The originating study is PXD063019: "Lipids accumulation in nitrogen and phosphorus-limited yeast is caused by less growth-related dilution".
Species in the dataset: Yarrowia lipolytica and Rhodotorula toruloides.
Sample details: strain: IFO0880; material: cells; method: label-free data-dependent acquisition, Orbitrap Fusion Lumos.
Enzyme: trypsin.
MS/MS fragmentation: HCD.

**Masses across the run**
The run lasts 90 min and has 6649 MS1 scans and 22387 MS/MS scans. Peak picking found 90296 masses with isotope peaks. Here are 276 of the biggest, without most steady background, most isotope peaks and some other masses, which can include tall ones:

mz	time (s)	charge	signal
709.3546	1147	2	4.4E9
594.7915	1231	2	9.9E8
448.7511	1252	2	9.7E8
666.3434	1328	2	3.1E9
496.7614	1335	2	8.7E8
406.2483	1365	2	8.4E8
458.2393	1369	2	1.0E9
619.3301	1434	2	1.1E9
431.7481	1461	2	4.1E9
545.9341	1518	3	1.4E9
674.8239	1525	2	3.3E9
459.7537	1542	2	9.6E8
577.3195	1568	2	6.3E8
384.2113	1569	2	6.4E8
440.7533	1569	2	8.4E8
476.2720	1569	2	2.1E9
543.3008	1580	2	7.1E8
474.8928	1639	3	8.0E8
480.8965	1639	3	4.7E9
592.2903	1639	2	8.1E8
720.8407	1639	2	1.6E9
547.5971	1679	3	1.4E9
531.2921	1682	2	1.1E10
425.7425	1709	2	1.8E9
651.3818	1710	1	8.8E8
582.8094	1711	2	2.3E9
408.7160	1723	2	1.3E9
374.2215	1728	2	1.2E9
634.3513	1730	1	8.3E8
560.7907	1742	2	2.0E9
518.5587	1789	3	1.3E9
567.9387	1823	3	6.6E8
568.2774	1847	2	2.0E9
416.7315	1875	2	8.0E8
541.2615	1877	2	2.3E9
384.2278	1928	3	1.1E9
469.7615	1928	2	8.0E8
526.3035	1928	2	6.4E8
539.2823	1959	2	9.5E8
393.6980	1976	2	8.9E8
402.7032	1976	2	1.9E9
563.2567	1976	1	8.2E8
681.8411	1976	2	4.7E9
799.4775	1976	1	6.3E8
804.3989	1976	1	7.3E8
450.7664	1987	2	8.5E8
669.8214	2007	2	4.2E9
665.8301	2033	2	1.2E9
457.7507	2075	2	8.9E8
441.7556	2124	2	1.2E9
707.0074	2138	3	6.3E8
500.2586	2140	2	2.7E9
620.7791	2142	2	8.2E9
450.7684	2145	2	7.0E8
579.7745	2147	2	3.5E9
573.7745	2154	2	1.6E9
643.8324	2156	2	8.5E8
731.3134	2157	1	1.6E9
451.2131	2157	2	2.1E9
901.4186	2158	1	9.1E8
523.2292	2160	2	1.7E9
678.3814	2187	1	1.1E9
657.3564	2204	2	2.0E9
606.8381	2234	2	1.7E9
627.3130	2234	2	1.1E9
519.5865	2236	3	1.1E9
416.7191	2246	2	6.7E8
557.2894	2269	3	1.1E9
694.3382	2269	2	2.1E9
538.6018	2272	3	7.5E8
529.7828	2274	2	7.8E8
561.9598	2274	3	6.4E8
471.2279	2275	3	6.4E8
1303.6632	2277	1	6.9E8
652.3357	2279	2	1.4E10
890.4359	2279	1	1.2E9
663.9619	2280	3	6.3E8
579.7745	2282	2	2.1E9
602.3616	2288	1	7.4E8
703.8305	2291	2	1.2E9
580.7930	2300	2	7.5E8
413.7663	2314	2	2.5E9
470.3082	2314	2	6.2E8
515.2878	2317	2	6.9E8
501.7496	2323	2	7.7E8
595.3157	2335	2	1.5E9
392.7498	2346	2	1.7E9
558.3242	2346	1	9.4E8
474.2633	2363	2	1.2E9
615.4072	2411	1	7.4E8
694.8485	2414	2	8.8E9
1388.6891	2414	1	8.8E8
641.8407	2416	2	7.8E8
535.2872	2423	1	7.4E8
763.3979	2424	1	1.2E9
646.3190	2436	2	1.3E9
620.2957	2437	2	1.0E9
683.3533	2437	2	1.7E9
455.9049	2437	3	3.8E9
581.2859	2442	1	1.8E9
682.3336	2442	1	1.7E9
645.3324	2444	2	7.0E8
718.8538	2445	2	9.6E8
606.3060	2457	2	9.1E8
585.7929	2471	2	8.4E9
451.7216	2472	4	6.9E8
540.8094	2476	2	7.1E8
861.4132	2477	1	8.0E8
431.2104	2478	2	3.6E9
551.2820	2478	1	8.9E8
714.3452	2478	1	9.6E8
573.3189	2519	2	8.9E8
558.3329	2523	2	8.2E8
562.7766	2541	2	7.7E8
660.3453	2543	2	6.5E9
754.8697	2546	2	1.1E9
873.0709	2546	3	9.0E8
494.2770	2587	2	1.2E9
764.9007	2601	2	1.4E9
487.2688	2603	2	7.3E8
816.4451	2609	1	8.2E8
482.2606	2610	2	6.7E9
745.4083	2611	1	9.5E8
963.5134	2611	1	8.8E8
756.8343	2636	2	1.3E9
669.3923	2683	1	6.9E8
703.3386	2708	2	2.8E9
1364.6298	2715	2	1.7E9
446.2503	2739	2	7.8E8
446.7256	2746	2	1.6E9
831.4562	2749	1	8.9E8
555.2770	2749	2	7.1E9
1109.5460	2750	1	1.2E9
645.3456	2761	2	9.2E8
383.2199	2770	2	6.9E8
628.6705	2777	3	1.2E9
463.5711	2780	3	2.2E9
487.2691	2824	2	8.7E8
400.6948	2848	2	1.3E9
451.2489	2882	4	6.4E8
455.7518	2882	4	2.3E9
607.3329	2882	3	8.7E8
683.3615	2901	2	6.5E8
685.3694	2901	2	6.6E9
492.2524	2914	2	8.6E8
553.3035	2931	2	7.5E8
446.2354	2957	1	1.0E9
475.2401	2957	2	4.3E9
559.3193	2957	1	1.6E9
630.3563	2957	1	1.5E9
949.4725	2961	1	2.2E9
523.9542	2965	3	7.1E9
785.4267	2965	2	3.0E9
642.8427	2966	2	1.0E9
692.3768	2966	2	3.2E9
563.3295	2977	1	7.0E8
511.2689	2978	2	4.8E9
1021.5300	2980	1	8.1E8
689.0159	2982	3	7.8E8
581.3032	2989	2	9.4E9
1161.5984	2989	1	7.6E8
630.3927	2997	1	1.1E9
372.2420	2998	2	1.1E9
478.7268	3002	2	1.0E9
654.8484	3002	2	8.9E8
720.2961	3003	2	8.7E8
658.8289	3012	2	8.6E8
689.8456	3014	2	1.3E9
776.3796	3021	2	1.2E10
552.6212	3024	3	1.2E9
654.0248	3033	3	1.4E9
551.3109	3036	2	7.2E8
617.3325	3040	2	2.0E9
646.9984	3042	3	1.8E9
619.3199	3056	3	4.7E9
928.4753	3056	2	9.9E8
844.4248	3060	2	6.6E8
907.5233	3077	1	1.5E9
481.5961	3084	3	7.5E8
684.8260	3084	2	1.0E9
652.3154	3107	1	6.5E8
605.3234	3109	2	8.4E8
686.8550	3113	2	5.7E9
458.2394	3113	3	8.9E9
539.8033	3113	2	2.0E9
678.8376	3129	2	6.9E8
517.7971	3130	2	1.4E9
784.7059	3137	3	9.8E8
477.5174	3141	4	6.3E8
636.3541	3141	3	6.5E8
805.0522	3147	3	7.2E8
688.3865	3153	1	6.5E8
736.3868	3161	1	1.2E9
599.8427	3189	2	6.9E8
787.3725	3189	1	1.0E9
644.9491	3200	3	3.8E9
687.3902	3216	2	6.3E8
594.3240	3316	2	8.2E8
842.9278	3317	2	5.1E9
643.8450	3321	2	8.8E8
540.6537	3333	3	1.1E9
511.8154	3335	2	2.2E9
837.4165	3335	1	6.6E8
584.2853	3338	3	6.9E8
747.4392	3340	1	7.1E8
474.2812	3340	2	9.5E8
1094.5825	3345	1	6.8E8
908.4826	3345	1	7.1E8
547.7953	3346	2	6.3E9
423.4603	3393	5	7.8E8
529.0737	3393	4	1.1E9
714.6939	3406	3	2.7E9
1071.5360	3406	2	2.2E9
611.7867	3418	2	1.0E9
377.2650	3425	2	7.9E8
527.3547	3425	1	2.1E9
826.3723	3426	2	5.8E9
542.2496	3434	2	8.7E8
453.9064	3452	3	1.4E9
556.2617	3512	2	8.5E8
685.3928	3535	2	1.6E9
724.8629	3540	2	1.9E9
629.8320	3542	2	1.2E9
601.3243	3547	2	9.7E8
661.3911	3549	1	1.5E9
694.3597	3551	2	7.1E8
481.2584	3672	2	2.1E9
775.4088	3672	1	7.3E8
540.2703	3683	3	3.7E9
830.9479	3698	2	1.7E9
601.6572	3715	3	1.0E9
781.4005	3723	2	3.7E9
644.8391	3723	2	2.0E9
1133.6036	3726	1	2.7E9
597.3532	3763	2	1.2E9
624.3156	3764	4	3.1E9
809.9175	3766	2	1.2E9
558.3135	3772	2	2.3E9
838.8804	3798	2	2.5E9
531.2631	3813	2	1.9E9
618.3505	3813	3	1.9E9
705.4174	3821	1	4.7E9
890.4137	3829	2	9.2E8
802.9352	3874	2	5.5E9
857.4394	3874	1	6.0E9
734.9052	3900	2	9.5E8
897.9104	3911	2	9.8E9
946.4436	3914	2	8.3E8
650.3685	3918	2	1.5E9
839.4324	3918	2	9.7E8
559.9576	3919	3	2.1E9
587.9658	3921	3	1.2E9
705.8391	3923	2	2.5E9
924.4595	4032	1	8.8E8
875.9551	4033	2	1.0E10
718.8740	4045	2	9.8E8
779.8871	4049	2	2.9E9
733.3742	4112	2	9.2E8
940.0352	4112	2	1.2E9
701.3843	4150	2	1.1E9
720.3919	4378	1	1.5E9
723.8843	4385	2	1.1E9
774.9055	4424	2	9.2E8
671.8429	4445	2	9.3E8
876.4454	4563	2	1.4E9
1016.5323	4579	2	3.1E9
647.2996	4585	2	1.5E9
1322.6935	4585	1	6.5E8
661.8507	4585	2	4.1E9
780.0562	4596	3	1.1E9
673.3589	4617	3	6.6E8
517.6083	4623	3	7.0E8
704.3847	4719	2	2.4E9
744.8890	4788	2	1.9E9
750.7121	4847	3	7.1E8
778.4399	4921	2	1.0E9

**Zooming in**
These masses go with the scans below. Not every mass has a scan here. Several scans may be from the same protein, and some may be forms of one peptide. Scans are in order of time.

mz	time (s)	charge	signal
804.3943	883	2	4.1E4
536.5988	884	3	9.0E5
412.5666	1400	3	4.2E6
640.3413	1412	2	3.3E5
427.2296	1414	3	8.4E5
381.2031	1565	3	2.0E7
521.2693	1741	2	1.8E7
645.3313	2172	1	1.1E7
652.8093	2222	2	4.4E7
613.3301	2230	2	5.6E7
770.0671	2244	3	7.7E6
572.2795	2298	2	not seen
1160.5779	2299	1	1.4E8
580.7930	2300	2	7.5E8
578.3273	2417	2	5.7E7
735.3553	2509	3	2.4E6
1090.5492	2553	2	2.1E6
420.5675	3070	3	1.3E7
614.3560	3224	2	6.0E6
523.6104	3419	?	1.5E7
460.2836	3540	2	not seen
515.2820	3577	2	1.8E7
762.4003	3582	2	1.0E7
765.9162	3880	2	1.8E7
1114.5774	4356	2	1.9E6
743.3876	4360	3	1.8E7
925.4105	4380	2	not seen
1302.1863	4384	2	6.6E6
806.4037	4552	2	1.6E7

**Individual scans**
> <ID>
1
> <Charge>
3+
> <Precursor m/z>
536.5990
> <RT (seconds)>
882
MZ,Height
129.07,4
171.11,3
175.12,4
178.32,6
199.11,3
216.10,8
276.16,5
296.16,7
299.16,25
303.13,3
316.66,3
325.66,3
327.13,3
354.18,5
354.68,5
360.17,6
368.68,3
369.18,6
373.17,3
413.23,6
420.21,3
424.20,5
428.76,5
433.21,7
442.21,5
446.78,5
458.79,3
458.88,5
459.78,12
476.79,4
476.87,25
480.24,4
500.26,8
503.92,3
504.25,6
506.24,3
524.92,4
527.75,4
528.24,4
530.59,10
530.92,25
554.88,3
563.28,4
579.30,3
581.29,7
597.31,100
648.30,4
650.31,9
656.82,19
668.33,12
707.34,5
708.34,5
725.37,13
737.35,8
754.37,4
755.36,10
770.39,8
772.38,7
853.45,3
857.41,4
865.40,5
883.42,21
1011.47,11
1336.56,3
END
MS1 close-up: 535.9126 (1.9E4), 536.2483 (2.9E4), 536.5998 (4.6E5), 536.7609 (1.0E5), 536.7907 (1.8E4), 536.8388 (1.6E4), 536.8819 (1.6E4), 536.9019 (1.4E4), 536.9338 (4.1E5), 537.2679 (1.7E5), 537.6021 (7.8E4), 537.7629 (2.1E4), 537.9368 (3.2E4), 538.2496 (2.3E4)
Peak identities:
175.12,y1 +R
276.16,y2 +T
413.23,y3 +H
500.26,y4 +S
597.31,y5 +P
299.16,y5++
725.37,y6 +Q
656.82,y12++
707.34,y13++ +T
504.25,y14+++ +P
296.16,b3 +PPT
480.24,b5 +PS
581.29,b6 +T
668.33,b7 +S
755.36,b8 +S
883.42,b9 +Q
1011.47,b10 +Q
579.30,y5-H2O
708.34,y6-NH3
354.18,y6-H2O++
354.68,y6-NH3++
648.30,y12-NH3++
563.28,b6-H2O
650.31,b7-H2O
737.35,b8-H2O
865.40,b9-H2O
530.59,parent-H2O+++
530.92,parent-NH3+++
171.11,int. PT-CO
199.11,int. PT
216.10,int. SQ
303.13,int. SSQ
373.17,int. PSTS
Ranking:
1) PPTPSTSSQQPSHTR (very strong, 99%)
Protein: FGENESH: predicted gene_7.9 protein (FGENESH: predicted gene_7.9, A0A0K3CFM0)

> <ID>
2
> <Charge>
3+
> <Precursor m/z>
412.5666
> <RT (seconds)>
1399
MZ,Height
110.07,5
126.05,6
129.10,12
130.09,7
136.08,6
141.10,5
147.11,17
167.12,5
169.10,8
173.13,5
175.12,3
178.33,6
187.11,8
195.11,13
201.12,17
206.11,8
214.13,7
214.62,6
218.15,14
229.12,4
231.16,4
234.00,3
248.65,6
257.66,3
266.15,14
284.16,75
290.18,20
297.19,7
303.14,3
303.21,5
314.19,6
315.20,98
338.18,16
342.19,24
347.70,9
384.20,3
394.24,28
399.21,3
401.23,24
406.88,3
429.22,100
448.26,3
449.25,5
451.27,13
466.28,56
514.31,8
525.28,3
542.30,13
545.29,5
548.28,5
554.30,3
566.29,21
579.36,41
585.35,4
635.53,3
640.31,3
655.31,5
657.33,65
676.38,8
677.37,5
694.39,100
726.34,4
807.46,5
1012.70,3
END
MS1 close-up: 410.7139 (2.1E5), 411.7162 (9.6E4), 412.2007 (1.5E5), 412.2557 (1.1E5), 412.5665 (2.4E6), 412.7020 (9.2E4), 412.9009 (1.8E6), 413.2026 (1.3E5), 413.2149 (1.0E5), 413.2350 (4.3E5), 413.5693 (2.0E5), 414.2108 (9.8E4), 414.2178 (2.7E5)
Peak identities:
147.11,y1 +K
303.21,y2 +R
466.28,y3 +Y
579.36,y4 +I
290.18,y4++
694.39,y5 +D
347.70,y5++
214.13,b2 +RG
342.19,b3 +Q
429.22,b4 +S
542.30,b5 +L
657.33,b6 +D
545.29,b9++ +IYR
129.10,y1-H2O
130.09,y1-NH3
449.25,y3-NH3
676.38,y5-H2O
206.11,b4-H2O++
525.28,b5-NH3
640.31,b6-NH3
314.19,a3
401.23,a4
514.31,a5
229.12,int. LD
548.28,int. DIYR
136.08,imm Y
Ranking:
1) RGQSLDIYRK (very strong, 99%)
Protein: Uncharacterized protein (AAT19DRAFT_11236, A0A2S9ZXL5)

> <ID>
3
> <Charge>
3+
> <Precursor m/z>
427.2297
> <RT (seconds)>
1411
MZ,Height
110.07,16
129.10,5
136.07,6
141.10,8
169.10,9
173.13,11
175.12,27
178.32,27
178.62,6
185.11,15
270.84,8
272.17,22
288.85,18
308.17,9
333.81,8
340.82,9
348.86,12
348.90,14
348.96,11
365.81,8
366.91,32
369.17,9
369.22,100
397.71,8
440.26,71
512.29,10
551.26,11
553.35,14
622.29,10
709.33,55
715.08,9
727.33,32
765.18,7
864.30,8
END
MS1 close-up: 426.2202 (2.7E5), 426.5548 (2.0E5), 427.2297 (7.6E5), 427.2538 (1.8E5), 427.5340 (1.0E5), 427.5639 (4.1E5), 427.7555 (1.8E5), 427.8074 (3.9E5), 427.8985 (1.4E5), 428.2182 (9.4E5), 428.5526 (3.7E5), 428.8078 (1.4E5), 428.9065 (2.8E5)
Peak identities:
175.12,y1 +R
272.17,y2 +P
369.22,y3 +P
185.11,y3++
440.26,y4 +A
553.35,y5 +L
308.17,b3 +AVH
727.33,b8
551.26,b6-H2O
622.29,b7-H2O
709.33,b8-H2O
141.10,int. AP-CO
169.10,int. AP
110.07,imm H
Ranking:
1) AVHSSSASLAPPR (very strong, 99%)
Protein: FGENESH: predicted gene_7.9 protein (FGENESH: predicted gene_7.9, A0A0K3CFM0)

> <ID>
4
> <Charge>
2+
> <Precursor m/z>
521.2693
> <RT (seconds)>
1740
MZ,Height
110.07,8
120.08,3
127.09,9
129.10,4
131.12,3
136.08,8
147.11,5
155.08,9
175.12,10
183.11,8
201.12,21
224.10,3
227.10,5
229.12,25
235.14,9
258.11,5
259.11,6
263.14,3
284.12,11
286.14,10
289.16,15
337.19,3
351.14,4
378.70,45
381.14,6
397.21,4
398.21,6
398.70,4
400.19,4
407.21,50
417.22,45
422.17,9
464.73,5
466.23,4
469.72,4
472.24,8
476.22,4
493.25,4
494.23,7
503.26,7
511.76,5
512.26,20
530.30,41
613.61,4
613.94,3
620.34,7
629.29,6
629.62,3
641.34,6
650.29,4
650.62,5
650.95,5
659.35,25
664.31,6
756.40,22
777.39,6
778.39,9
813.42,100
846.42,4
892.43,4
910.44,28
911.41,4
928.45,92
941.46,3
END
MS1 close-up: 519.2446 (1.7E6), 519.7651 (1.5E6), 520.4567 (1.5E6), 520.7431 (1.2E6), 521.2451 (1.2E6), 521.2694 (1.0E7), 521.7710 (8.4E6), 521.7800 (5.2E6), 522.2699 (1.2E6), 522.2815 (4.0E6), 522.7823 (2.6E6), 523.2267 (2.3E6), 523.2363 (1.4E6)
Peak identities:
175.12,y1 +R
289.16,y2 +N
417.22,y3 +Q
530.30,y4 +I
659.35,y5 +E
756.40,y6 +P
378.70,y6++
813.42,y7 +G
407.21,y7++
928.45,y8 +D
464.73,y8++
229.12,b2 +ID
286.14,b3 +G
400.19,y3-NH3
641.34,y5-H2O
398.21,y7-H2O++
398.70,y7-NH3++
910.44,y8-H2O
494.23,b5-H2O
201.12,a2
127.09,int. GP-CO
155.08,int. GP
227.10,int. PE
284.12,int. GPE
397.21,int. GPEI
Ranking:
1) IDGPEIQNR (very strong, 99%)
Protein: FGENESH: predicted gene_7.251 protein (FGENESH: predicted gene_7.251, A0A0K3CHP1)

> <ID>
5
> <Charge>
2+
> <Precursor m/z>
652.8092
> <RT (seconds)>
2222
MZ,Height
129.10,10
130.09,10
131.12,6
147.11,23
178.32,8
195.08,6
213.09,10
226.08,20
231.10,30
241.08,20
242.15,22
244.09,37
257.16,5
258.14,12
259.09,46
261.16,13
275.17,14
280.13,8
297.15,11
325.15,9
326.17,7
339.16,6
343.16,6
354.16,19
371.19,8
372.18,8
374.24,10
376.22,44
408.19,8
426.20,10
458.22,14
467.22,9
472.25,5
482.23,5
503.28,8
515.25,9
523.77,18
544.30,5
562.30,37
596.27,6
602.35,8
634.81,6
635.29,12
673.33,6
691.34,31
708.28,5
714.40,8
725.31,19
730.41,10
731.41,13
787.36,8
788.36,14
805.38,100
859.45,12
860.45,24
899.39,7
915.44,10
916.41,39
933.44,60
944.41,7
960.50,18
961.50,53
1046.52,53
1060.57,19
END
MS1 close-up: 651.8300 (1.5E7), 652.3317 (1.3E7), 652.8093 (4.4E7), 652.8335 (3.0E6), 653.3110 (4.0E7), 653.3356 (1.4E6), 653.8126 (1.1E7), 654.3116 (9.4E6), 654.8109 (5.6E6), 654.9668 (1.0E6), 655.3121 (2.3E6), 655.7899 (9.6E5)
Peak identities:
147.11,y1 +K
275.17,y2 +Q
376.22,y3 +T
562.30,y4 +W
691.34,y5 +E
805.38,y6 +N
933.44,y7 +Q
467.22,y7++
1046.52,y8 +L
523.77,y8++
259.09,b2 +EE
372.18,b3 +L
129.10,y1-H2O
130.09,y1-NH3
257.16,y2-H2O
258.14,y2-NH3
673.33,y5-H2O
787.36,y6-H2O
788.36,y6-NH3
915.44,y7-H2O
916.41,y7-NH3
458.22,y7-H2O++
515.25,y8-NH3++
241.08,b2-H2O
354.16,b3-H2O
482.23,b4-H2O
596.27,b5-H2O
725.31,b6-H2O
231.10,a2
242.15,int. LQ
371.19,int. ELQ
Ranking:
1) EELQNEWTQK (very strong, 99%)
Protein: 3-hydroxy-3-methylglutaryl coenzyme A reductase (AAT19DRAFT_9574, A0A2T0A2L5)
Likely co-fragmented peptide: ENVTEQVELNK, 2+, precursor 651.83. Ions: b2 244.09, y2 261.16, b3 343.16, y3 374.24, y4 503.28, y5 602.35, y6 730.41, y7 859.45, y8 960.50

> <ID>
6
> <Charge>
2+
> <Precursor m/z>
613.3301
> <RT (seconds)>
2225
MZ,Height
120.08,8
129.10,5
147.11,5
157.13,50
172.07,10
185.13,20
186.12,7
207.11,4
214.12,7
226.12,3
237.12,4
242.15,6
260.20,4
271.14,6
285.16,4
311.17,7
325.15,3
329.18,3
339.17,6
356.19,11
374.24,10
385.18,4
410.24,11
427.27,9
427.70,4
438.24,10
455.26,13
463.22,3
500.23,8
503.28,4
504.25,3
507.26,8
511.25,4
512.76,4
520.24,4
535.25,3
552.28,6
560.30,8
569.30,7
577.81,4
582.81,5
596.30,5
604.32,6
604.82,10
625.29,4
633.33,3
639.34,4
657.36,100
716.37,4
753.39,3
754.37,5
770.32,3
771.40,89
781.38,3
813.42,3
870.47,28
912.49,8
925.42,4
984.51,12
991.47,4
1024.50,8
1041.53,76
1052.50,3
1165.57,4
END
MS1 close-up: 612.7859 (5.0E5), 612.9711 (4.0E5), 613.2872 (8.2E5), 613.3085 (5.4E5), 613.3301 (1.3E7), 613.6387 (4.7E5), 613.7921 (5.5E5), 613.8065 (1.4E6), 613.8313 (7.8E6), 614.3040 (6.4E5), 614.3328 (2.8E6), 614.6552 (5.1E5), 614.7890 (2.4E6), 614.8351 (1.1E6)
Peak identities:
147.11,y1 +K
260.20,y2 +I
374.24,y4 +GG
503.28,y5 +E
560.30,y6 +G
657.36,y7 +P
329.18,y7++
771.40,y8 +N
870.47,y9 +V
984.51,y10 +N
1041.53,y11 +G
577.81,y12++ +L
185.13,b2 +AL
242.15,b3 +G
356.19,b4 +N
455.26,b5 +V
569.30,b6 +N
129.10,y1-H2O
639.34,y7-H2O
753.39,y8-H2O
754.37,y8-NH3
1024.50,y11-NH3
512.76,y11-NH3++
339.17,b4-NH3
438.24,b5-NH3
552.28,b6-NH3
157.13,a2
427.27,a5
604.32,parent-H2O++
604.82,parent-NH3++
172.07,int. GN
186.12,int. NV-CO
214.12,int. NV
271.14,int. GNV
285.16,int. LGN
311.17,int. VNP
385.18,int. GNVN
511.25,int. PGEGGI
Ranking:
1) ALGNVNPGEGGIK (very strong, 99%)
Protein: FGENESH: predicted gene_7.251 protein (FGENESH: predicted gene_7.251, A0A0K3CHP1)

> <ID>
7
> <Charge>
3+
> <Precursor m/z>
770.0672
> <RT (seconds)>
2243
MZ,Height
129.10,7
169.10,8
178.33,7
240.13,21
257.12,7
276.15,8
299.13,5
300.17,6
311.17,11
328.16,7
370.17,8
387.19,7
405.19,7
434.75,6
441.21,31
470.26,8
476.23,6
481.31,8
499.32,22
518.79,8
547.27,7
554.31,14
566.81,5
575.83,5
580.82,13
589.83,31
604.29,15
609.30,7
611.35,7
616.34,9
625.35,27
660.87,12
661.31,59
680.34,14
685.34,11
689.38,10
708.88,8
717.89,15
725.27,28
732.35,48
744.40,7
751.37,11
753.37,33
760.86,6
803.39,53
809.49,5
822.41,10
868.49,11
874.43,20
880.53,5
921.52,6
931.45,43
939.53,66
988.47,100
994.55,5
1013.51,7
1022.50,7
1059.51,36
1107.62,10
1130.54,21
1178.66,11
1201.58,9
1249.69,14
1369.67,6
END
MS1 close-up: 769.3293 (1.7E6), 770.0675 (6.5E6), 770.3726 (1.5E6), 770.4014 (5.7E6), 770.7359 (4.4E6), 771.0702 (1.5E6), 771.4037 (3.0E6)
Peak identities:
276.15,y2 +EK
405.19,y3 +E
476.23,y4 +A
547.27,y5 +A
604.29,y6 +G
661.31,y7 +G
732.35,y8 +A
803.39,y9 +A
874.43,y10 +A
931.45,y11 +G
988.47,y12 +G
1059.51,y13 +A
1130.54,y14 +A
1201.58,y15 +A
1369.67,y17 +PA
685.34,y17++
499.32,b5
868.49,b10
434.75,b10++
939.53,b11 +A
470.26,b11++
518.79,b12++ +P
1107.62,b13 +A
554.31,b13++
1178.66,b14 +A
589.83,b14++
1249.69,b15 +A
625.35,b15++
660.87,b16++ +A
689.38,b17++ +G
717.89,b18++ +G
129.10,y1-H2O
387.19,y3-H2O
481.31,b5-H2O
921.52,b11-H2O
580.82,b14-H2O++
616.34,b15-H2O++
708.88,b18-H2O++
744.40,b19-H2O++
169.10,int. AP
240.13,int. AAP
257.12,int. GGAA
299.13,int. PSGG
311.17,int. AAPA
370.17,int. PSGGA
441.21,int. PSGGAA
Ranking:
1) KLASVPSGGAAPAAAAGGAAAGGAAEEK (very strong, 99%)
Protein: 60s Acidic ribosomal protein-domain containing protein (FGENESH: predicted gene_9.127, A0A0K3CKG0)

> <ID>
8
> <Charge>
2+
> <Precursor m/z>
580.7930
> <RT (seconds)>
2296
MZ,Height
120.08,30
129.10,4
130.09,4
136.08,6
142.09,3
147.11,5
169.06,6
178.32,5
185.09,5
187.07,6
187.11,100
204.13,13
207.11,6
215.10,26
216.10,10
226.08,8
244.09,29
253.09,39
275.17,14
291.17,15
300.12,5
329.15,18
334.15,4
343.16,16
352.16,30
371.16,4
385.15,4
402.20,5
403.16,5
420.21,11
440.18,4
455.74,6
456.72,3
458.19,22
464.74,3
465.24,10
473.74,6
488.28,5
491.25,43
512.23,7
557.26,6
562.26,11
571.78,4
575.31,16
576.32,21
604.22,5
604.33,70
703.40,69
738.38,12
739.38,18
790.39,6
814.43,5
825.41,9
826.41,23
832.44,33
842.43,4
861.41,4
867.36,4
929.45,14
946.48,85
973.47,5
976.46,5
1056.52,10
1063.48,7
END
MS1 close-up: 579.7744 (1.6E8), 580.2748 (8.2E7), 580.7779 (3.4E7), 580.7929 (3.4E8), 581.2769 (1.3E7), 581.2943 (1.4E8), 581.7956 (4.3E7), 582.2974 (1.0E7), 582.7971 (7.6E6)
Peak identities:
147.11,y1 +K
291.17,y3 +GS
420.21,y4 +E
491.25,y5 +A
604.33,y6 +I
703.40,y7 +V
832.44,y8 +E
946.48,y9 +N
473.74,y9++
215.10,b2 +DV
329.15,b3 +N
458.19,b4 +E
557.26,b5 +V
129.10,y1-H2O
130.09,y1-NH3
402.20,y4-H2O
814.43,y8-H2O
929.45,y9-NH3
464.74,y9-H2O++
440.18,b4-H2O
187.11,a2
216.10,int. NE-CO
226.08,int. NE-H2O
244.09,int. NE
343.16,int. VNE
Ranking:
1) DVNEVIAEGSK (very strong, 99%)
Protein: 60s Acidic ribosomal protein-domain containing protein (FGENESH: predicted gene_9.127, A0A0K3CKG0)
Likely co-fragmented peptide: EGFSYSNVAGK, 2+, precursor 579.77. Ions: b2 187.07, y2 204.13, y3 275.17, y5 488.28, y6 575.31, y7 738.38, y8 825.41

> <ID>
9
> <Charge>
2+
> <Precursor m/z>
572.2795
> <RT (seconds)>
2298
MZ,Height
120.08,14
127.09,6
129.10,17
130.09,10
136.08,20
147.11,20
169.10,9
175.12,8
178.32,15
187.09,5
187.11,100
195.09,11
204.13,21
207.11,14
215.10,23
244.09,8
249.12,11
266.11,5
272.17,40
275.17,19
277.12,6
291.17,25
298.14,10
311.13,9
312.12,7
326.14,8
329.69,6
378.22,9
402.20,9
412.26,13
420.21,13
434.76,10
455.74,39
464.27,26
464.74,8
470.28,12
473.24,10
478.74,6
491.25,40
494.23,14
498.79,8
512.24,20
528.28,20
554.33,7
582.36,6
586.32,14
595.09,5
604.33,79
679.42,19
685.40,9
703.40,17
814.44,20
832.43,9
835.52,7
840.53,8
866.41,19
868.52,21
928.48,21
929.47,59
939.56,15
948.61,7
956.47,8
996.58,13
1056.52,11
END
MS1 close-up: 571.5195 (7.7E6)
Relative to scan 8, the neutral mass is about 17.03 Da lighter. Shared peaks include scan 8's b2, y1, y3, y4, y5, y6, y7 and y8. Shifted by that mass: scan 8's b3 to 312.12, y9 to 929.47.
Peak identities:
147.11,y1 +K
291.17,y3 +GS
420.21,y4 +E
491.25,y5 +A
604.33,y6 +I
703.40,y7 +V
832.43,y8 +E
929.47,y9 +N(-nh3)
215.10,b2 +DV
312.12,b3 +N(-nh3)
129.10,y1-H2O
130.09,y1-NH3
402.20,y4-H2O
473.24,y5-H2O
586.32,y6-H2O
685.40,y7-H2O
814.44,y8-H2O
187.11,a2
326.14,int. VN(-nh3)E
Ranking:
1) DVN(-nh3)EVIAEGSK (strong, 90%)
Protein: 60s Acidic ribosomal protein-domain containing protein (FGENESH: predicted gene_9.127, A0A0K3CKG0)

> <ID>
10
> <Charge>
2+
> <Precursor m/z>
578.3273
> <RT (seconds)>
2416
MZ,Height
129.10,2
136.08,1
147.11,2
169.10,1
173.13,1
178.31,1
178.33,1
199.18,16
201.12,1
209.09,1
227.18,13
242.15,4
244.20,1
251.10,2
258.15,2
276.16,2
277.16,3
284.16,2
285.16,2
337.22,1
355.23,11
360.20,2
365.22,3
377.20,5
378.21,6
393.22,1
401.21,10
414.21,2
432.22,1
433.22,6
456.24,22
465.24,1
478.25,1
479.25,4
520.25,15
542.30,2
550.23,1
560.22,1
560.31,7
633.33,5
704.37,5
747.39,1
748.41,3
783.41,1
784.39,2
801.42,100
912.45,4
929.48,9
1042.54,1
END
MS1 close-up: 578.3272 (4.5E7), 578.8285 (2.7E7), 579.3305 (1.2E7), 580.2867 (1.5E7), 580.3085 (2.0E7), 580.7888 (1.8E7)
Peak identities:
433.22,y4
520.25,y5 +S
633.33,y6 +L
704.37,y7 +A
801.42,y8 +P
401.21,y8++
929.48,y9 +Q
465.24,y9++
227.18,b2 +LL
355.23,b3 +Q
783.41,y8-H2O
784.39,y8-NH3
912.45,y9-NH3
456.24,y9-H2O++
337.22,b3-H2O
199.18,a2
169.10,int. PA
173.13,int. LS-CO
201.12,int. LS
242.15,int. LQ
258.15,int. LSG
Ranking:
1) LLQPALSGNSR (very strong, 99%)
Protein: BY PROTMAP: gi|472584684|gb|EMS22270.1| centromeric protein E (Cenp-e protein) [Rhodosporidium toruloides NP11] gi|647399209|emb|CDR43760.1| RHTO0S08e05336g1_1 [Rhodosporidium toruloides] (FGENESH: predicted gene_5.475, A0A0K3CBD6)

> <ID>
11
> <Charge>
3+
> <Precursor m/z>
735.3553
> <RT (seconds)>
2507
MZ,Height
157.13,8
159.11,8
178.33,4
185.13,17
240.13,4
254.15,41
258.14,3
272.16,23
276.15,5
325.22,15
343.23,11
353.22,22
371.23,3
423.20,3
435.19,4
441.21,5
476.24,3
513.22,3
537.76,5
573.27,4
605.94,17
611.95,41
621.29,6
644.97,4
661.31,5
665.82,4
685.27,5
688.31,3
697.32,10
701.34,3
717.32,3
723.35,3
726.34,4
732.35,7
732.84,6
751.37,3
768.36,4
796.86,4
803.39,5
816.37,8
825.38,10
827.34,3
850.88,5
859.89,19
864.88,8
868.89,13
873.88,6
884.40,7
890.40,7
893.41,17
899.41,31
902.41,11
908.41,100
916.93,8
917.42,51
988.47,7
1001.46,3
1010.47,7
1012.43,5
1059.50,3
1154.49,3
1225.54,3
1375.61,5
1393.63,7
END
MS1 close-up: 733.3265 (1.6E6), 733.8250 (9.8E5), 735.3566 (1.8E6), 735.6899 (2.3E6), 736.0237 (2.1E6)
Peak identities: no assignments
Ranking: no confident match

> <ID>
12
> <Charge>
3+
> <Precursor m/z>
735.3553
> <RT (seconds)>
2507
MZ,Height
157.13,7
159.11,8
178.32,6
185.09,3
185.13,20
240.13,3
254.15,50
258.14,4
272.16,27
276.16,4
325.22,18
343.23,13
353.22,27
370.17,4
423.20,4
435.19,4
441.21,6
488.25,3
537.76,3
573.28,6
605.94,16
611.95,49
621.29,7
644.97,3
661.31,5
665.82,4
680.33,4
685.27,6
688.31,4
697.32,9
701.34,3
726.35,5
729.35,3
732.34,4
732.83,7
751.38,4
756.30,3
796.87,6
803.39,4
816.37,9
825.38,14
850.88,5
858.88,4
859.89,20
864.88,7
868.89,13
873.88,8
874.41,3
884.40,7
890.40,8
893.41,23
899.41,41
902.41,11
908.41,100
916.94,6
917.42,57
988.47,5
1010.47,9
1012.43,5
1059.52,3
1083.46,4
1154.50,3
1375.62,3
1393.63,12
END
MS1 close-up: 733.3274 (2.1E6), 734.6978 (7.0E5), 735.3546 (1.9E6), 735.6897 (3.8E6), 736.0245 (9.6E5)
Peak identities: no assignments
Ranking: no reliable match

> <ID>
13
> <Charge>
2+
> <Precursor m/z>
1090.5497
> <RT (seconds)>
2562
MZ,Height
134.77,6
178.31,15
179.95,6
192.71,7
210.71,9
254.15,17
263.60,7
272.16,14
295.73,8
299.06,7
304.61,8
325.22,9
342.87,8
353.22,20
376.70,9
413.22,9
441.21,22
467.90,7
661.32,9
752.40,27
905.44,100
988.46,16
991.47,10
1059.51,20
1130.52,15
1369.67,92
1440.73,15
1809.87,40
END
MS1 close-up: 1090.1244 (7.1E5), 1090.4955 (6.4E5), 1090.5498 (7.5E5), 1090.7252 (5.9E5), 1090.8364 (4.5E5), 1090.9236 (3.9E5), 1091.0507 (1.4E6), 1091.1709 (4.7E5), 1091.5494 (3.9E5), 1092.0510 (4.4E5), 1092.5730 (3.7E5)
Compared with scan 7, this peptide measures about 128.09 Da lighter. Shared peaks include scan 7's y7, y12, y13, y14 and y17.
Peak identities:
661.32,y7
988.46,y12
1059.51,y13 +A
1130.52,y14 +A
1369.67,y17 +PAA
1440.73,y18 +A
1809.87,y23
905.44,y23++
272.16,b3 +LAS
254.15,b3-H2O
353.22,b4-H2O
441.21,int. PSGGAA
Ranking:
1) LASVPSGGAAPAAAAGGAAAGGAAEEK (strong, 90%)
Protein: 60s Acidic ribosomal protein-domain containing protein (FGENESH: predicted gene_9.127, A0A0K3CKG0)

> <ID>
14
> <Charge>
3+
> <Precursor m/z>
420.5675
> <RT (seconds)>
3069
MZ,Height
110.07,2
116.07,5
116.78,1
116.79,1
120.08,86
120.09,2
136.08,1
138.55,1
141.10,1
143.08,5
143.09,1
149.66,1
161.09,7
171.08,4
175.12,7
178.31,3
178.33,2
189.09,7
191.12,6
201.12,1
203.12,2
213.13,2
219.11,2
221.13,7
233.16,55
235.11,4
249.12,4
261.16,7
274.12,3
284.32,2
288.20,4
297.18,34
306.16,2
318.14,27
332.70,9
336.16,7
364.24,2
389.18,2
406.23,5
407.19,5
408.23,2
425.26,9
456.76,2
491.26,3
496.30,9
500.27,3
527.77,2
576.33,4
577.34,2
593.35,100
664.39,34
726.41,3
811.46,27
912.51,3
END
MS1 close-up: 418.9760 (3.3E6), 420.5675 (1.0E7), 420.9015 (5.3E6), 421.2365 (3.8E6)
Peak identities:
175.12,y1 +R
288.20,y2 +I
425.26,y3 +H
213.13,y3++
496.30,y4 +A
593.35,y5 +P
297.18,y5++
664.39,y6 +A
332.70,y6++
811.46,y7 +F
406.23,y7++
912.51,y8 +T
456.76,y8++
500.27,y9++ +S
261.16,b2 +FI
408.23,y3-NH3
576.33,y5-NH3
491.26,y9-H2O++
233.16,a2
161.09,int. ST-CO
171.08,int. ST-H2O
189.09,int. ST
191.12,int. FA-CO
201.12,int. IS
219.11,int. FA
221.13,int. TF-CO
249.12,int. TF
306.16,int. PAH
318.14,int. STF-H2O
336.16,int. STF
407.19,int. STFA
110.07,imm H
120.08,imm F
Ranking:
1) FISTFAPAHIR (very strong, 99%)
Protein: S-formylglutathione hydrolase (FGENESH: predicted gene_10.302, A0A0K3CIW3)

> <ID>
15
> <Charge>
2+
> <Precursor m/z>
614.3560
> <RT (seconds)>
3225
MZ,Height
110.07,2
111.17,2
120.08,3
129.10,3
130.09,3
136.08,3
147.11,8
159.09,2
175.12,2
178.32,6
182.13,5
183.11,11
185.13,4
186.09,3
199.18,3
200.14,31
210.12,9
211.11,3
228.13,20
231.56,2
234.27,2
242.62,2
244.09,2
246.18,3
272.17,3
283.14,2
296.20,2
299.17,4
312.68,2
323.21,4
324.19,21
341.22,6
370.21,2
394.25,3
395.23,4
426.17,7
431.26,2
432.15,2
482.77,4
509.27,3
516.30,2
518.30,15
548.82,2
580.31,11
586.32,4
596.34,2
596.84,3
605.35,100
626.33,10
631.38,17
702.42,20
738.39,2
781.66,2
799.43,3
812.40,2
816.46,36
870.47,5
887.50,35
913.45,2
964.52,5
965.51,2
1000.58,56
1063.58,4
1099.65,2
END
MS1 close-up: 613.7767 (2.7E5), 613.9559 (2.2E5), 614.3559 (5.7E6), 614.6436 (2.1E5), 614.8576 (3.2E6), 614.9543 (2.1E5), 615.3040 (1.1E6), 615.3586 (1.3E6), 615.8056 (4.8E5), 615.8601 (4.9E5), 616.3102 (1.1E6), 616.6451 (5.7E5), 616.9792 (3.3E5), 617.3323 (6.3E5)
Peak identities:
147.11,y1 +K
246.18,y2 +V
431.26,y4 +NA
518.30,y5 +S
631.38,y6 +L
702.42,y7 +A
816.46,y8 +N
887.50,y9 +A
1000.58,y10 +L
1099.65,y11 +V
228.13,b2 +QV
341.22,b3 +L
129.10,y1-H2O
130.09,y1-NH3
799.43,y8-NH3
870.47,y9-NH3
210.12,b2-H2O
211.11,b2-NH3
323.21,b3-H2O
324.19,b3-NH3
394.25,b4-H2O
395.23,b4-NH3
509.27,b5-NH3
580.31,b6-NH3
964.52,b10-H2O
965.51,b10-NH3
200.14,a2
605.35,parent-H2O++
185.13,int. LA
186.09,int. AN
299.17,int. LAN
370.21,int. LANA
Ranking:
1) QVLANALSNAVK (very strong, 99%)
Protein: FGENESH: predicted gene_7.9 protein (FGENESH: predicted gene_7.9, A0A0K3CFM0)

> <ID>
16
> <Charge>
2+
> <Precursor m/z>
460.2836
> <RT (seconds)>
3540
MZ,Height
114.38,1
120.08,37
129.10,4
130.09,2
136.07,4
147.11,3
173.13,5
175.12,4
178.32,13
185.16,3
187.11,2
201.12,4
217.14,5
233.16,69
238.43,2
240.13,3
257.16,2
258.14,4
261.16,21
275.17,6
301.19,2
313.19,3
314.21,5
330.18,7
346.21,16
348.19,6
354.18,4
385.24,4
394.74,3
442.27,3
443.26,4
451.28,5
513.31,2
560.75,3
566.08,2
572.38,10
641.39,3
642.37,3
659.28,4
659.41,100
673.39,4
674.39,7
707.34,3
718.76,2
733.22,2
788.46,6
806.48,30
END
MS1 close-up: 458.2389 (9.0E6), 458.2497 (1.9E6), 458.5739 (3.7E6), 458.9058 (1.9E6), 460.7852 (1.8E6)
Peak identities:
147.11,y1 +K
275.17,y2 +Q
346.21,y3 +A
572.38,y5 +II
659.41,y6 +S
806.48,y7 +F
261.16,b2 +LF
348.19,b3 +S
129.10,y1-H2O
130.09,y1-NH3
257.16,y2-H2O
258.14,y2-NH3
442.27,y4-NH3
788.46,y7-H2O
394.74,y7-H2O++
330.18,b3-H2O
443.26,b4-H2O
233.16,a2
451.28,parent-H2O++
173.13,int. SI-CO
201.12,int. SI
313.19,int. IAQ
314.21,int. SII
385.24,int. SIIA
120.08,imm F
Ranking:
1) LFSIIAQK (very strong, 99%)
Protein: FGENESH: predicted gene_7.9 protein (FGENESH: predicted gene_7.9, A0A0K3CFM0)

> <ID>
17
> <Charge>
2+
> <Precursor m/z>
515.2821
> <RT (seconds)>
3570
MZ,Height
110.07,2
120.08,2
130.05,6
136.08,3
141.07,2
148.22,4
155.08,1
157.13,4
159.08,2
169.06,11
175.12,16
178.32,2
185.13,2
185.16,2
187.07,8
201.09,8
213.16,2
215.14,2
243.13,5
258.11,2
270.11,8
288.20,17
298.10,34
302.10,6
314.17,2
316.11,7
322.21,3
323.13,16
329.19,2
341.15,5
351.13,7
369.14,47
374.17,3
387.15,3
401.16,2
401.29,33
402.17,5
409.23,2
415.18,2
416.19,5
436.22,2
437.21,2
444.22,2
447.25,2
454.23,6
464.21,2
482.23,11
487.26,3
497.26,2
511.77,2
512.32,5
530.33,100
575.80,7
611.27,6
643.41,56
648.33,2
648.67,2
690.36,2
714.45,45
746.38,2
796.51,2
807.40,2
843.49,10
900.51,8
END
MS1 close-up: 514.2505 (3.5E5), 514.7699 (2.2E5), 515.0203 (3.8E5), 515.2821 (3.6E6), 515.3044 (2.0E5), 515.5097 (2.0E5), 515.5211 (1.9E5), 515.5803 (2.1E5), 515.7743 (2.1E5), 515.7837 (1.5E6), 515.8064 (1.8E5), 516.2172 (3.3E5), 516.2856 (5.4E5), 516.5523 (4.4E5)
Peak identities:
175.12,y1 +R
288.20,y2 +L
401.29,y3 +L
530.33,y4 +E
643.41,y5 +L
322.21,y5++
714.45,y6 +A
843.49,y7 +E
900.51,y8 +G
187.07,b2 +EG
316.11,b3 +E
387.15,b4 +A
512.32,y4-H2O
169.06,b2-H2O
298.10,b3-H2O
369.14,b4-H2O
482.23,b5-H2O
611.27,b6-H2O
159.08,a2
157.13,int. AL-CO
185.13,int. AL
201.09,int. EA
215.14,int. LE-CO
243.13,int. LE
258.11,int. GEA
314.17,int. EAL
Ranking:
1) EGEALELLR (very strong, 99%)
Protein: Sip1/TFIP11 interacting protein (FGENESH: predicted gene_1.662, A0A0K3CCD7)

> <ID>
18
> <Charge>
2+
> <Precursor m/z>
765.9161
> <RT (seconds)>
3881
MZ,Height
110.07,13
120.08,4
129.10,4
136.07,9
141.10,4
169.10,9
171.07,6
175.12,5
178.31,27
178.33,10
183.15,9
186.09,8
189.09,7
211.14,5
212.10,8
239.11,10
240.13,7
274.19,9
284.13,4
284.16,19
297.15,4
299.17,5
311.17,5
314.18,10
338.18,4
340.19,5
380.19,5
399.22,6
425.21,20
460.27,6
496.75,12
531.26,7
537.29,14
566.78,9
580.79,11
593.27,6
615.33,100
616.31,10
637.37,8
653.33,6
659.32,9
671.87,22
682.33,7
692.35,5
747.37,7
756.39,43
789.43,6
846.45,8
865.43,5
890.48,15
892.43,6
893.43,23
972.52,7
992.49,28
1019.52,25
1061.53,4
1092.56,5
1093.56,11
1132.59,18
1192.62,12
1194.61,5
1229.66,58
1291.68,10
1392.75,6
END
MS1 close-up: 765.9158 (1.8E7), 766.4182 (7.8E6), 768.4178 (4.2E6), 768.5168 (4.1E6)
Peak identities:
460.27,y4
789.43,y7 +ETV
890.48,y8 +T
1019.52,y9 +E
1132.59,y10 +L
1229.66,y11 +P
615.33,y11++
671.87,y12++ +L
189.09,b2 +ST
399.22,b4 +LP
129.10,y1-H2O
171.07,b2-H2O
284.16,b3-H2O
340.19,int. PLE
Ranking:
1) STLPLETETVALEK (very strong, 99%)
Protein: 3-hydroxy-3-methylglutaryl coenzyme A reductase (AAT19DRAFT_9574, A0A2T0A2L5)

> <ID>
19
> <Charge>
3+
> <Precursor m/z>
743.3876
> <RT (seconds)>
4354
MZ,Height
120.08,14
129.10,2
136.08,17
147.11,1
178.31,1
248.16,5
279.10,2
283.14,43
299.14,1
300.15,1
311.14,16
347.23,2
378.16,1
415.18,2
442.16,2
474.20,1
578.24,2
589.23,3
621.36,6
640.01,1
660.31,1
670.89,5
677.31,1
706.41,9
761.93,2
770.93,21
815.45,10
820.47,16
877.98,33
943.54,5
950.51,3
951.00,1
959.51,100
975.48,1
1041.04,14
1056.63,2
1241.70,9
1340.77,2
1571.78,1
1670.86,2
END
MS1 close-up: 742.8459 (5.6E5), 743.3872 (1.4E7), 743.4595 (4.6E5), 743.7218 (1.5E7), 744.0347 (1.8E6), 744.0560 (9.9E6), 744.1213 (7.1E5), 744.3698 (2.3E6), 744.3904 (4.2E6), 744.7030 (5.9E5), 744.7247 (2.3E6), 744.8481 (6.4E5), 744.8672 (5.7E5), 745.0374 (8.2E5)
Peak identities:
147.11,y1 +K
248.16,y2 +T
347.23,y3 +V
815.45,y7
943.54,y8 +K
1056.63,y9 +L
1241.70,y11 +GQ
621.36,y11++
1340.77,y12 +V
670.89,y12++
706.41,y13++ +A
770.93,y14++ +E
820.47,y15++ +V
877.98,y16++ +D
959.51,y17++ +Y
640.01,y17+++
1041.04,y18++ +Y
311.14,b2 +FY
474.20,b3 +Y
589.23,b4 +D
129.10,y1-H2O
761.93,y14-H2O++
950.51,y17-H2O++
951.00,y17-NH3++
283.14,a2
279.10,int. YD
300.15,int. VEA
378.16,int. YDV
415.18,int. DVEA
442.16,int. YYD
120.08,imm F
136.08,imm Y
Ranking:
1) FYYDVEAVGQLKPEEIVTK (very strong, 99%)
Protein: DNA-directed RNA polymerase II subunit RPB3 (FGENESH: predicted gene_8.433, A0A0K3CJ91)

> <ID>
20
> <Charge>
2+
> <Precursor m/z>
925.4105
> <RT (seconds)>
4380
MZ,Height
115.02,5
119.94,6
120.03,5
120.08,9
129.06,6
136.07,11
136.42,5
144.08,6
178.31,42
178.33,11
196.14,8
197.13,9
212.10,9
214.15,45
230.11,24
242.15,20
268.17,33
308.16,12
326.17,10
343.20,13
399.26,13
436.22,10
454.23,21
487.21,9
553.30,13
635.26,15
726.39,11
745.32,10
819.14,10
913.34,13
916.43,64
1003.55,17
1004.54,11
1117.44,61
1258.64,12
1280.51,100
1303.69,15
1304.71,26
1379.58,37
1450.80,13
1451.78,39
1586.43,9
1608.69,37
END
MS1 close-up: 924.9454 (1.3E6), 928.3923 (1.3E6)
Peak identities:
635.26,y4
913.34,y6 +YD
1117.44,y8 +GF
1280.51,y9 +Y
1379.58,y10 +V
1608.69,y12 +TQ
242.15,b2 +QI
343.20,b3 +T
745.32,y11-H2O++
326.17,b3-NH3
454.23,b4-NH3
553.30,b5-NH3
214.15,a2
916.43,parent-H2O++
230.11,int. TQ
120.08,imm F
136.07,imm Y
Ranking:
1) QITQVYGFYDEC(nem)MK (very strong, 99%)
Protein: Serine/threonine-protein phosphatase (RHTO0S_02e02872g, A0A061AG42)

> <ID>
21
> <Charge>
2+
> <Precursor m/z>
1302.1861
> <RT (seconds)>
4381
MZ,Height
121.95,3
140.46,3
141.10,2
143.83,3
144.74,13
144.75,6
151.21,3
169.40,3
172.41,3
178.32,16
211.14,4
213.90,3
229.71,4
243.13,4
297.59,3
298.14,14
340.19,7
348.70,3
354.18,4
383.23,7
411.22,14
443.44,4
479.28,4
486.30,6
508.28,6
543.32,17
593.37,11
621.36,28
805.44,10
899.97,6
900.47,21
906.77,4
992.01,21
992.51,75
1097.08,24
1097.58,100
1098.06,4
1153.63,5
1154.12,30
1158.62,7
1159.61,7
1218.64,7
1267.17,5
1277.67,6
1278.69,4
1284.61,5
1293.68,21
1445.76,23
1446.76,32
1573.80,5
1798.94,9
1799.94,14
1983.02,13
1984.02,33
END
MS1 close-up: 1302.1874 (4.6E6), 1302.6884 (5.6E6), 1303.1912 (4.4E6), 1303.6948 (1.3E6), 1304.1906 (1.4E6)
Peak identities:
486.30,y4
543.32,y5 +G
1277.67,y13
1445.76,y15 +PA
1573.80,y16 +Q
1798.94,y18 +PQ
899.97,y18++
1983.02,y20 +PS
992.01,y20++
1097.08,y22++ +PL
1153.63,y23++ +L
298.14,b3 +APE
411.22,b4 +L
508.28,b5 +P
621.36,b6 +L
805.44,b8 +PS
1158.62,b11 +PQQ
141.10,a2
383.23,a4
593.37,a6
1293.68,parent-NH3++
340.19,int. PEL
354.18,int. PQQ
1446.76,y15 13C
1799.94,y18 13C
Ranking:
1) APELPLPSPQQPASTTSGSTIGPLTR (strong, 90%)
Protein: FGENESH: predicted gene_7.9 protein (FGENESH: predicted gene_7.9, A0A0K3CFM0)

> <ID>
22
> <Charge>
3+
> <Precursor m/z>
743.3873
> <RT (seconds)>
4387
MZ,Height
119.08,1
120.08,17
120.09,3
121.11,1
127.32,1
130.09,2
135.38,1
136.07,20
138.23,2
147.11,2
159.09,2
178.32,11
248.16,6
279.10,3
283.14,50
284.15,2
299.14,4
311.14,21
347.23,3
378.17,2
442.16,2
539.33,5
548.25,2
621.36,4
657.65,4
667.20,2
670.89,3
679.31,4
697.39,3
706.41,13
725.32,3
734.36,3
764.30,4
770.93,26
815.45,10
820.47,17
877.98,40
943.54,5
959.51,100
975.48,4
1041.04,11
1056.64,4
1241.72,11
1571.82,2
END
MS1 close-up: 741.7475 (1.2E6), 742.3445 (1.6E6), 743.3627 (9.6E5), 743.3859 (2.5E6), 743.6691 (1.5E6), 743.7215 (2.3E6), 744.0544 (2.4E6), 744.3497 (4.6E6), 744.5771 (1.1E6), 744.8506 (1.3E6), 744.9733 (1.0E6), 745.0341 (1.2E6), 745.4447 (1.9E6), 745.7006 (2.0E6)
Same precursor as scan 19. Shared peaks include that scan's y11++, y12++, y13++, y14++, y15++, y16++, y17++ and y18++.
Peak identities:
147.11,y1 +K
248.16,y2 +T
347.23,y3 +V
815.45,y7
943.54,y8 +K
1056.64,y9 +L
1241.72,y11 +GQ
621.36,y11++
670.89,y12++ +V
706.41,y13++ +A
770.93,y14++ +E
820.47,y15++ +V
877.98,y16++ +D
959.51,y17++ +Y
1041.04,y18++ +Y
311.14,b2 +FY
130.09,y1-NH3
697.39,y13-H2O++
283.14,a2
279.10,int. YD
378.17,int. YDV
120.08,imm F
136.07,imm Y
Ranking:
1) FYYDVEAVGQLKPEEIVTK (very strong, 99%)
Protein: DNA-directed RNA polymerase II subunit RPB3 (FGENESH: predicted gene_8.433, A0A0K3CJ91)

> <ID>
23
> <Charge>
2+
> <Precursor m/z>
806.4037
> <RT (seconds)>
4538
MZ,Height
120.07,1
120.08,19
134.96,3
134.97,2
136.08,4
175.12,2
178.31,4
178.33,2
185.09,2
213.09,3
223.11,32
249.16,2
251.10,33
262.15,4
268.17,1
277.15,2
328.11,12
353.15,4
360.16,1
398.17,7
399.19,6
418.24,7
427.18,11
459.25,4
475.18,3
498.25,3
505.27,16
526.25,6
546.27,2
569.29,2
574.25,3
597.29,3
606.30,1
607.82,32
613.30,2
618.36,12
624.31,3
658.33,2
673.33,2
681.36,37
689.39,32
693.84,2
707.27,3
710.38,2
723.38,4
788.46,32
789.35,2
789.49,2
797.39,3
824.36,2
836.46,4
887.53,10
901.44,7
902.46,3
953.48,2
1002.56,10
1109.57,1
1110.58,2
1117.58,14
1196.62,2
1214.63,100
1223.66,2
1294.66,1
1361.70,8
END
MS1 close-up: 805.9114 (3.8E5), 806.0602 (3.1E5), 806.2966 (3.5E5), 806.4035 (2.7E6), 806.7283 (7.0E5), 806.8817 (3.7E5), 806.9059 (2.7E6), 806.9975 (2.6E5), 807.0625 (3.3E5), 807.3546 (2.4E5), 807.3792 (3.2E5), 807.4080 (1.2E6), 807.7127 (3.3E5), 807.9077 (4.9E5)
Peak identities:
175.12,y1 +R
262.15,y2 +S
418.24,y4 +GV
505.27,y5 +S
618.36,y6 +L
689.39,y7 +A
788.46,y8 +V
887.53,y9 +V
1002.56,y10 +D
1117.58,y11 +D
1214.63,y12 +P
607.82,y12++
1361.70,y13 +F
681.36,y13++
251.10,b2 +SY
398.17,b3 +F
1196.62,y12-H2O
707.27,b6-H2O
223.11,a2
797.39,parent-H2O++
185.09,int. PD-CO
213.09,int. PD
328.11,int. PDD
360.16,int. FPD
427.18,int. PDDV
475.18,int. FPDD
526.25,int. PDDVV
597.29,int. PDDVVA
120.08,imm F
136.08,imm Y
Ranking:
1) SYFPDDVVALSGVSR (very strong, 99%)
Protein: Sip1/TFIP11 interacting protein (FGENESH: predicted gene_1.662, A0A0K3CCD7)

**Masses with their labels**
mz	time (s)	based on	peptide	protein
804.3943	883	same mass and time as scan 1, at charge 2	PPTPSTSSQQPSHTR	FGENESH: predicted gene_7.9 protein (A0A0K3CFM0)
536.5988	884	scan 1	PPTPSTSSQQPSHTR	FGENESH: predicted gene_7.9 protein (A0A0K3CFM0)
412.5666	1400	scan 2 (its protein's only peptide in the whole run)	RGQSLDIYRK	Uncharacterized protein (A0A2S9ZXL5) (rests on one peptide)
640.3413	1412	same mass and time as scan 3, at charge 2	AVHSSSASLAPPR	FGENESH: predicted gene_7.9 protein (A0A0K3CFM0)
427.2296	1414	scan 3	AVHSSSASLAPPR	FGENESH: predicted gene_7.9 protein (A0A0K3CFM0)
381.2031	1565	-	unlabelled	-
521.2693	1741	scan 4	IDGPEIQNR	FGENESH: predicted gene_7.251 protein (A0A0K3CHP1)
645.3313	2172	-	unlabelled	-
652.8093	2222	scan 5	EELQNEWTQK	3-hydroxy-3-methylglutaryl coenzyme A reductase (A0A2T0A2L5)
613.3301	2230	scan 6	ALGNVNPGEGGIK	FGENESH: predicted gene_7.251 protein (A0A0K3CHP1)
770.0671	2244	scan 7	KLASVPSGGAAPAAAAGGAAAGGAAEEK	60s Acidic ribosomal protein-domain containing protein (A0A0K3CKG0)
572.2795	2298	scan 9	DVN(-nh3)EVIAEGSK	60s Acidic ribosomal protein-domain containing protein (A0A0K3CKG0)
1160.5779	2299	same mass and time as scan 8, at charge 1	DVNEVIAEGSK	60s Acidic ribosomal protein-domain containing protein (A0A0K3CKG0)
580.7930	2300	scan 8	DVNEVIAEGSK	60s Acidic ribosomal protein-domain containing protein (A0A0K3CKG0)
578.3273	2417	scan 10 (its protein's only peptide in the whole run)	LLQPALSGNSR	BY PROTMAP: gi|472584684|gb|EMS22270.1| centromeric protein E (Cenp-e protein) [Rhodosporidium toruloides NP11] gi|647399209|emb|CDR43760.1| RHTO0S08e05336g1_1 [Rhodosporidium toruloides] (A0A0K3CBD6) (rests on one peptide)
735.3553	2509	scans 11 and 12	unlabelled	-
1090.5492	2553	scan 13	LASVPSGGAAPAAAAGGAAAGGAAEEK	60s Acidic ribosomal protein-domain containing protein (A0A0K3CKG0)
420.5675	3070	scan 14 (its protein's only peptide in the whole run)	FISTFAPAHIR	S-formylglutathione hydrolase (A0A0K3CIW3) (rests on one peptide)
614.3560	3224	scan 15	QVLANALSNAVK	FGENESH: predicted gene_7.9 protein (A0A0K3CFM0)
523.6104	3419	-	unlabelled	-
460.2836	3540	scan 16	LFSIIAQK	FGENESH: predicted gene_7.9 protein (A0A0K3CFM0)
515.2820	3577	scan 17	EGEALELLR	Sip1/TFIP11 interacting protein (A0A0K3CCD7)
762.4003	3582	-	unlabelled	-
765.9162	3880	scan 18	STLPLETETVALEK	3-hydroxy-3-methylglutaryl coenzyme A reductase (A0A2T0A2L5)
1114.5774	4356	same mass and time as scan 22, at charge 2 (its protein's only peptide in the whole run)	FYYDVEAVGQLKPEEIVTK	DNA-directed RNA polymerase II subunit RPB3 (A0A0K3CJ91) (rests on one peptide)
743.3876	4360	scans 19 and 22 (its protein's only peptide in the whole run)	FYYDVEAVGQLKPEEIVTK	DNA-directed RNA polymerase II subunit RPB3 (A0A0K3CJ91) (rests on one peptide)
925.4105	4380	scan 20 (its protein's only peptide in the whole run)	QITQVYGFYDEC(nem)MK	Serine/threonine-protein phosphatase (A0A061AG42) (rests on one peptide)
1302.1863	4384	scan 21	APELPLPSPQQPASTTSGSTIGPLTR	FGENESH: predicted gene_7.9 protein (A0A0K3CFM0)
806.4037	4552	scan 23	SYFPDDVVALSGVSR	Sip1/TFIP11 interacting protein (A0A0K3CCD7)

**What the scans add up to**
- Scans 1, 3, 15, 16 and 21: 5 peptides of FGENESH: predicted gene_7.9 protein (FGENESH: predicted gene_7.9, A0A0K3CFM0). These scans cover residues 2-16, 480-505, 743-755, 1890-1897 and 1923-1934 of its 2266 residues.
- Scans 4 and 6: 2 peptides of FGENESH: predicted gene_7.251 protein (FGENESH: predicted gene_7.251, A0A0K3CHP1). These scans cover residues 431-439 and 600-612 of its 935 residues.
- Scans 5 and 18: 2 peptides of 3-hydroxy-3-methylglutaryl coenzyme A reductase (AAT19DRAFT_9574, A0A2T0A2L5). These scans cover residues 178-191 and 737-746 of its 1313 residues.
- Scans 7, 8, 9 and 13: 3 peptides of 60s Acidic ribosomal protein-domain containing protein (FGENESH: predicted gene_9.127, A0A0K3CKG0). These scans cover residues 50-88 of its 110 residues.
- Scans 17 and 23: 2 peptides of Sip1/TFIP11 interacting protein (FGENESH: predicted gene_1.662, A0A0K3CCD7). These scans cover residues 616-624 and 963-977 of its 1124 residues.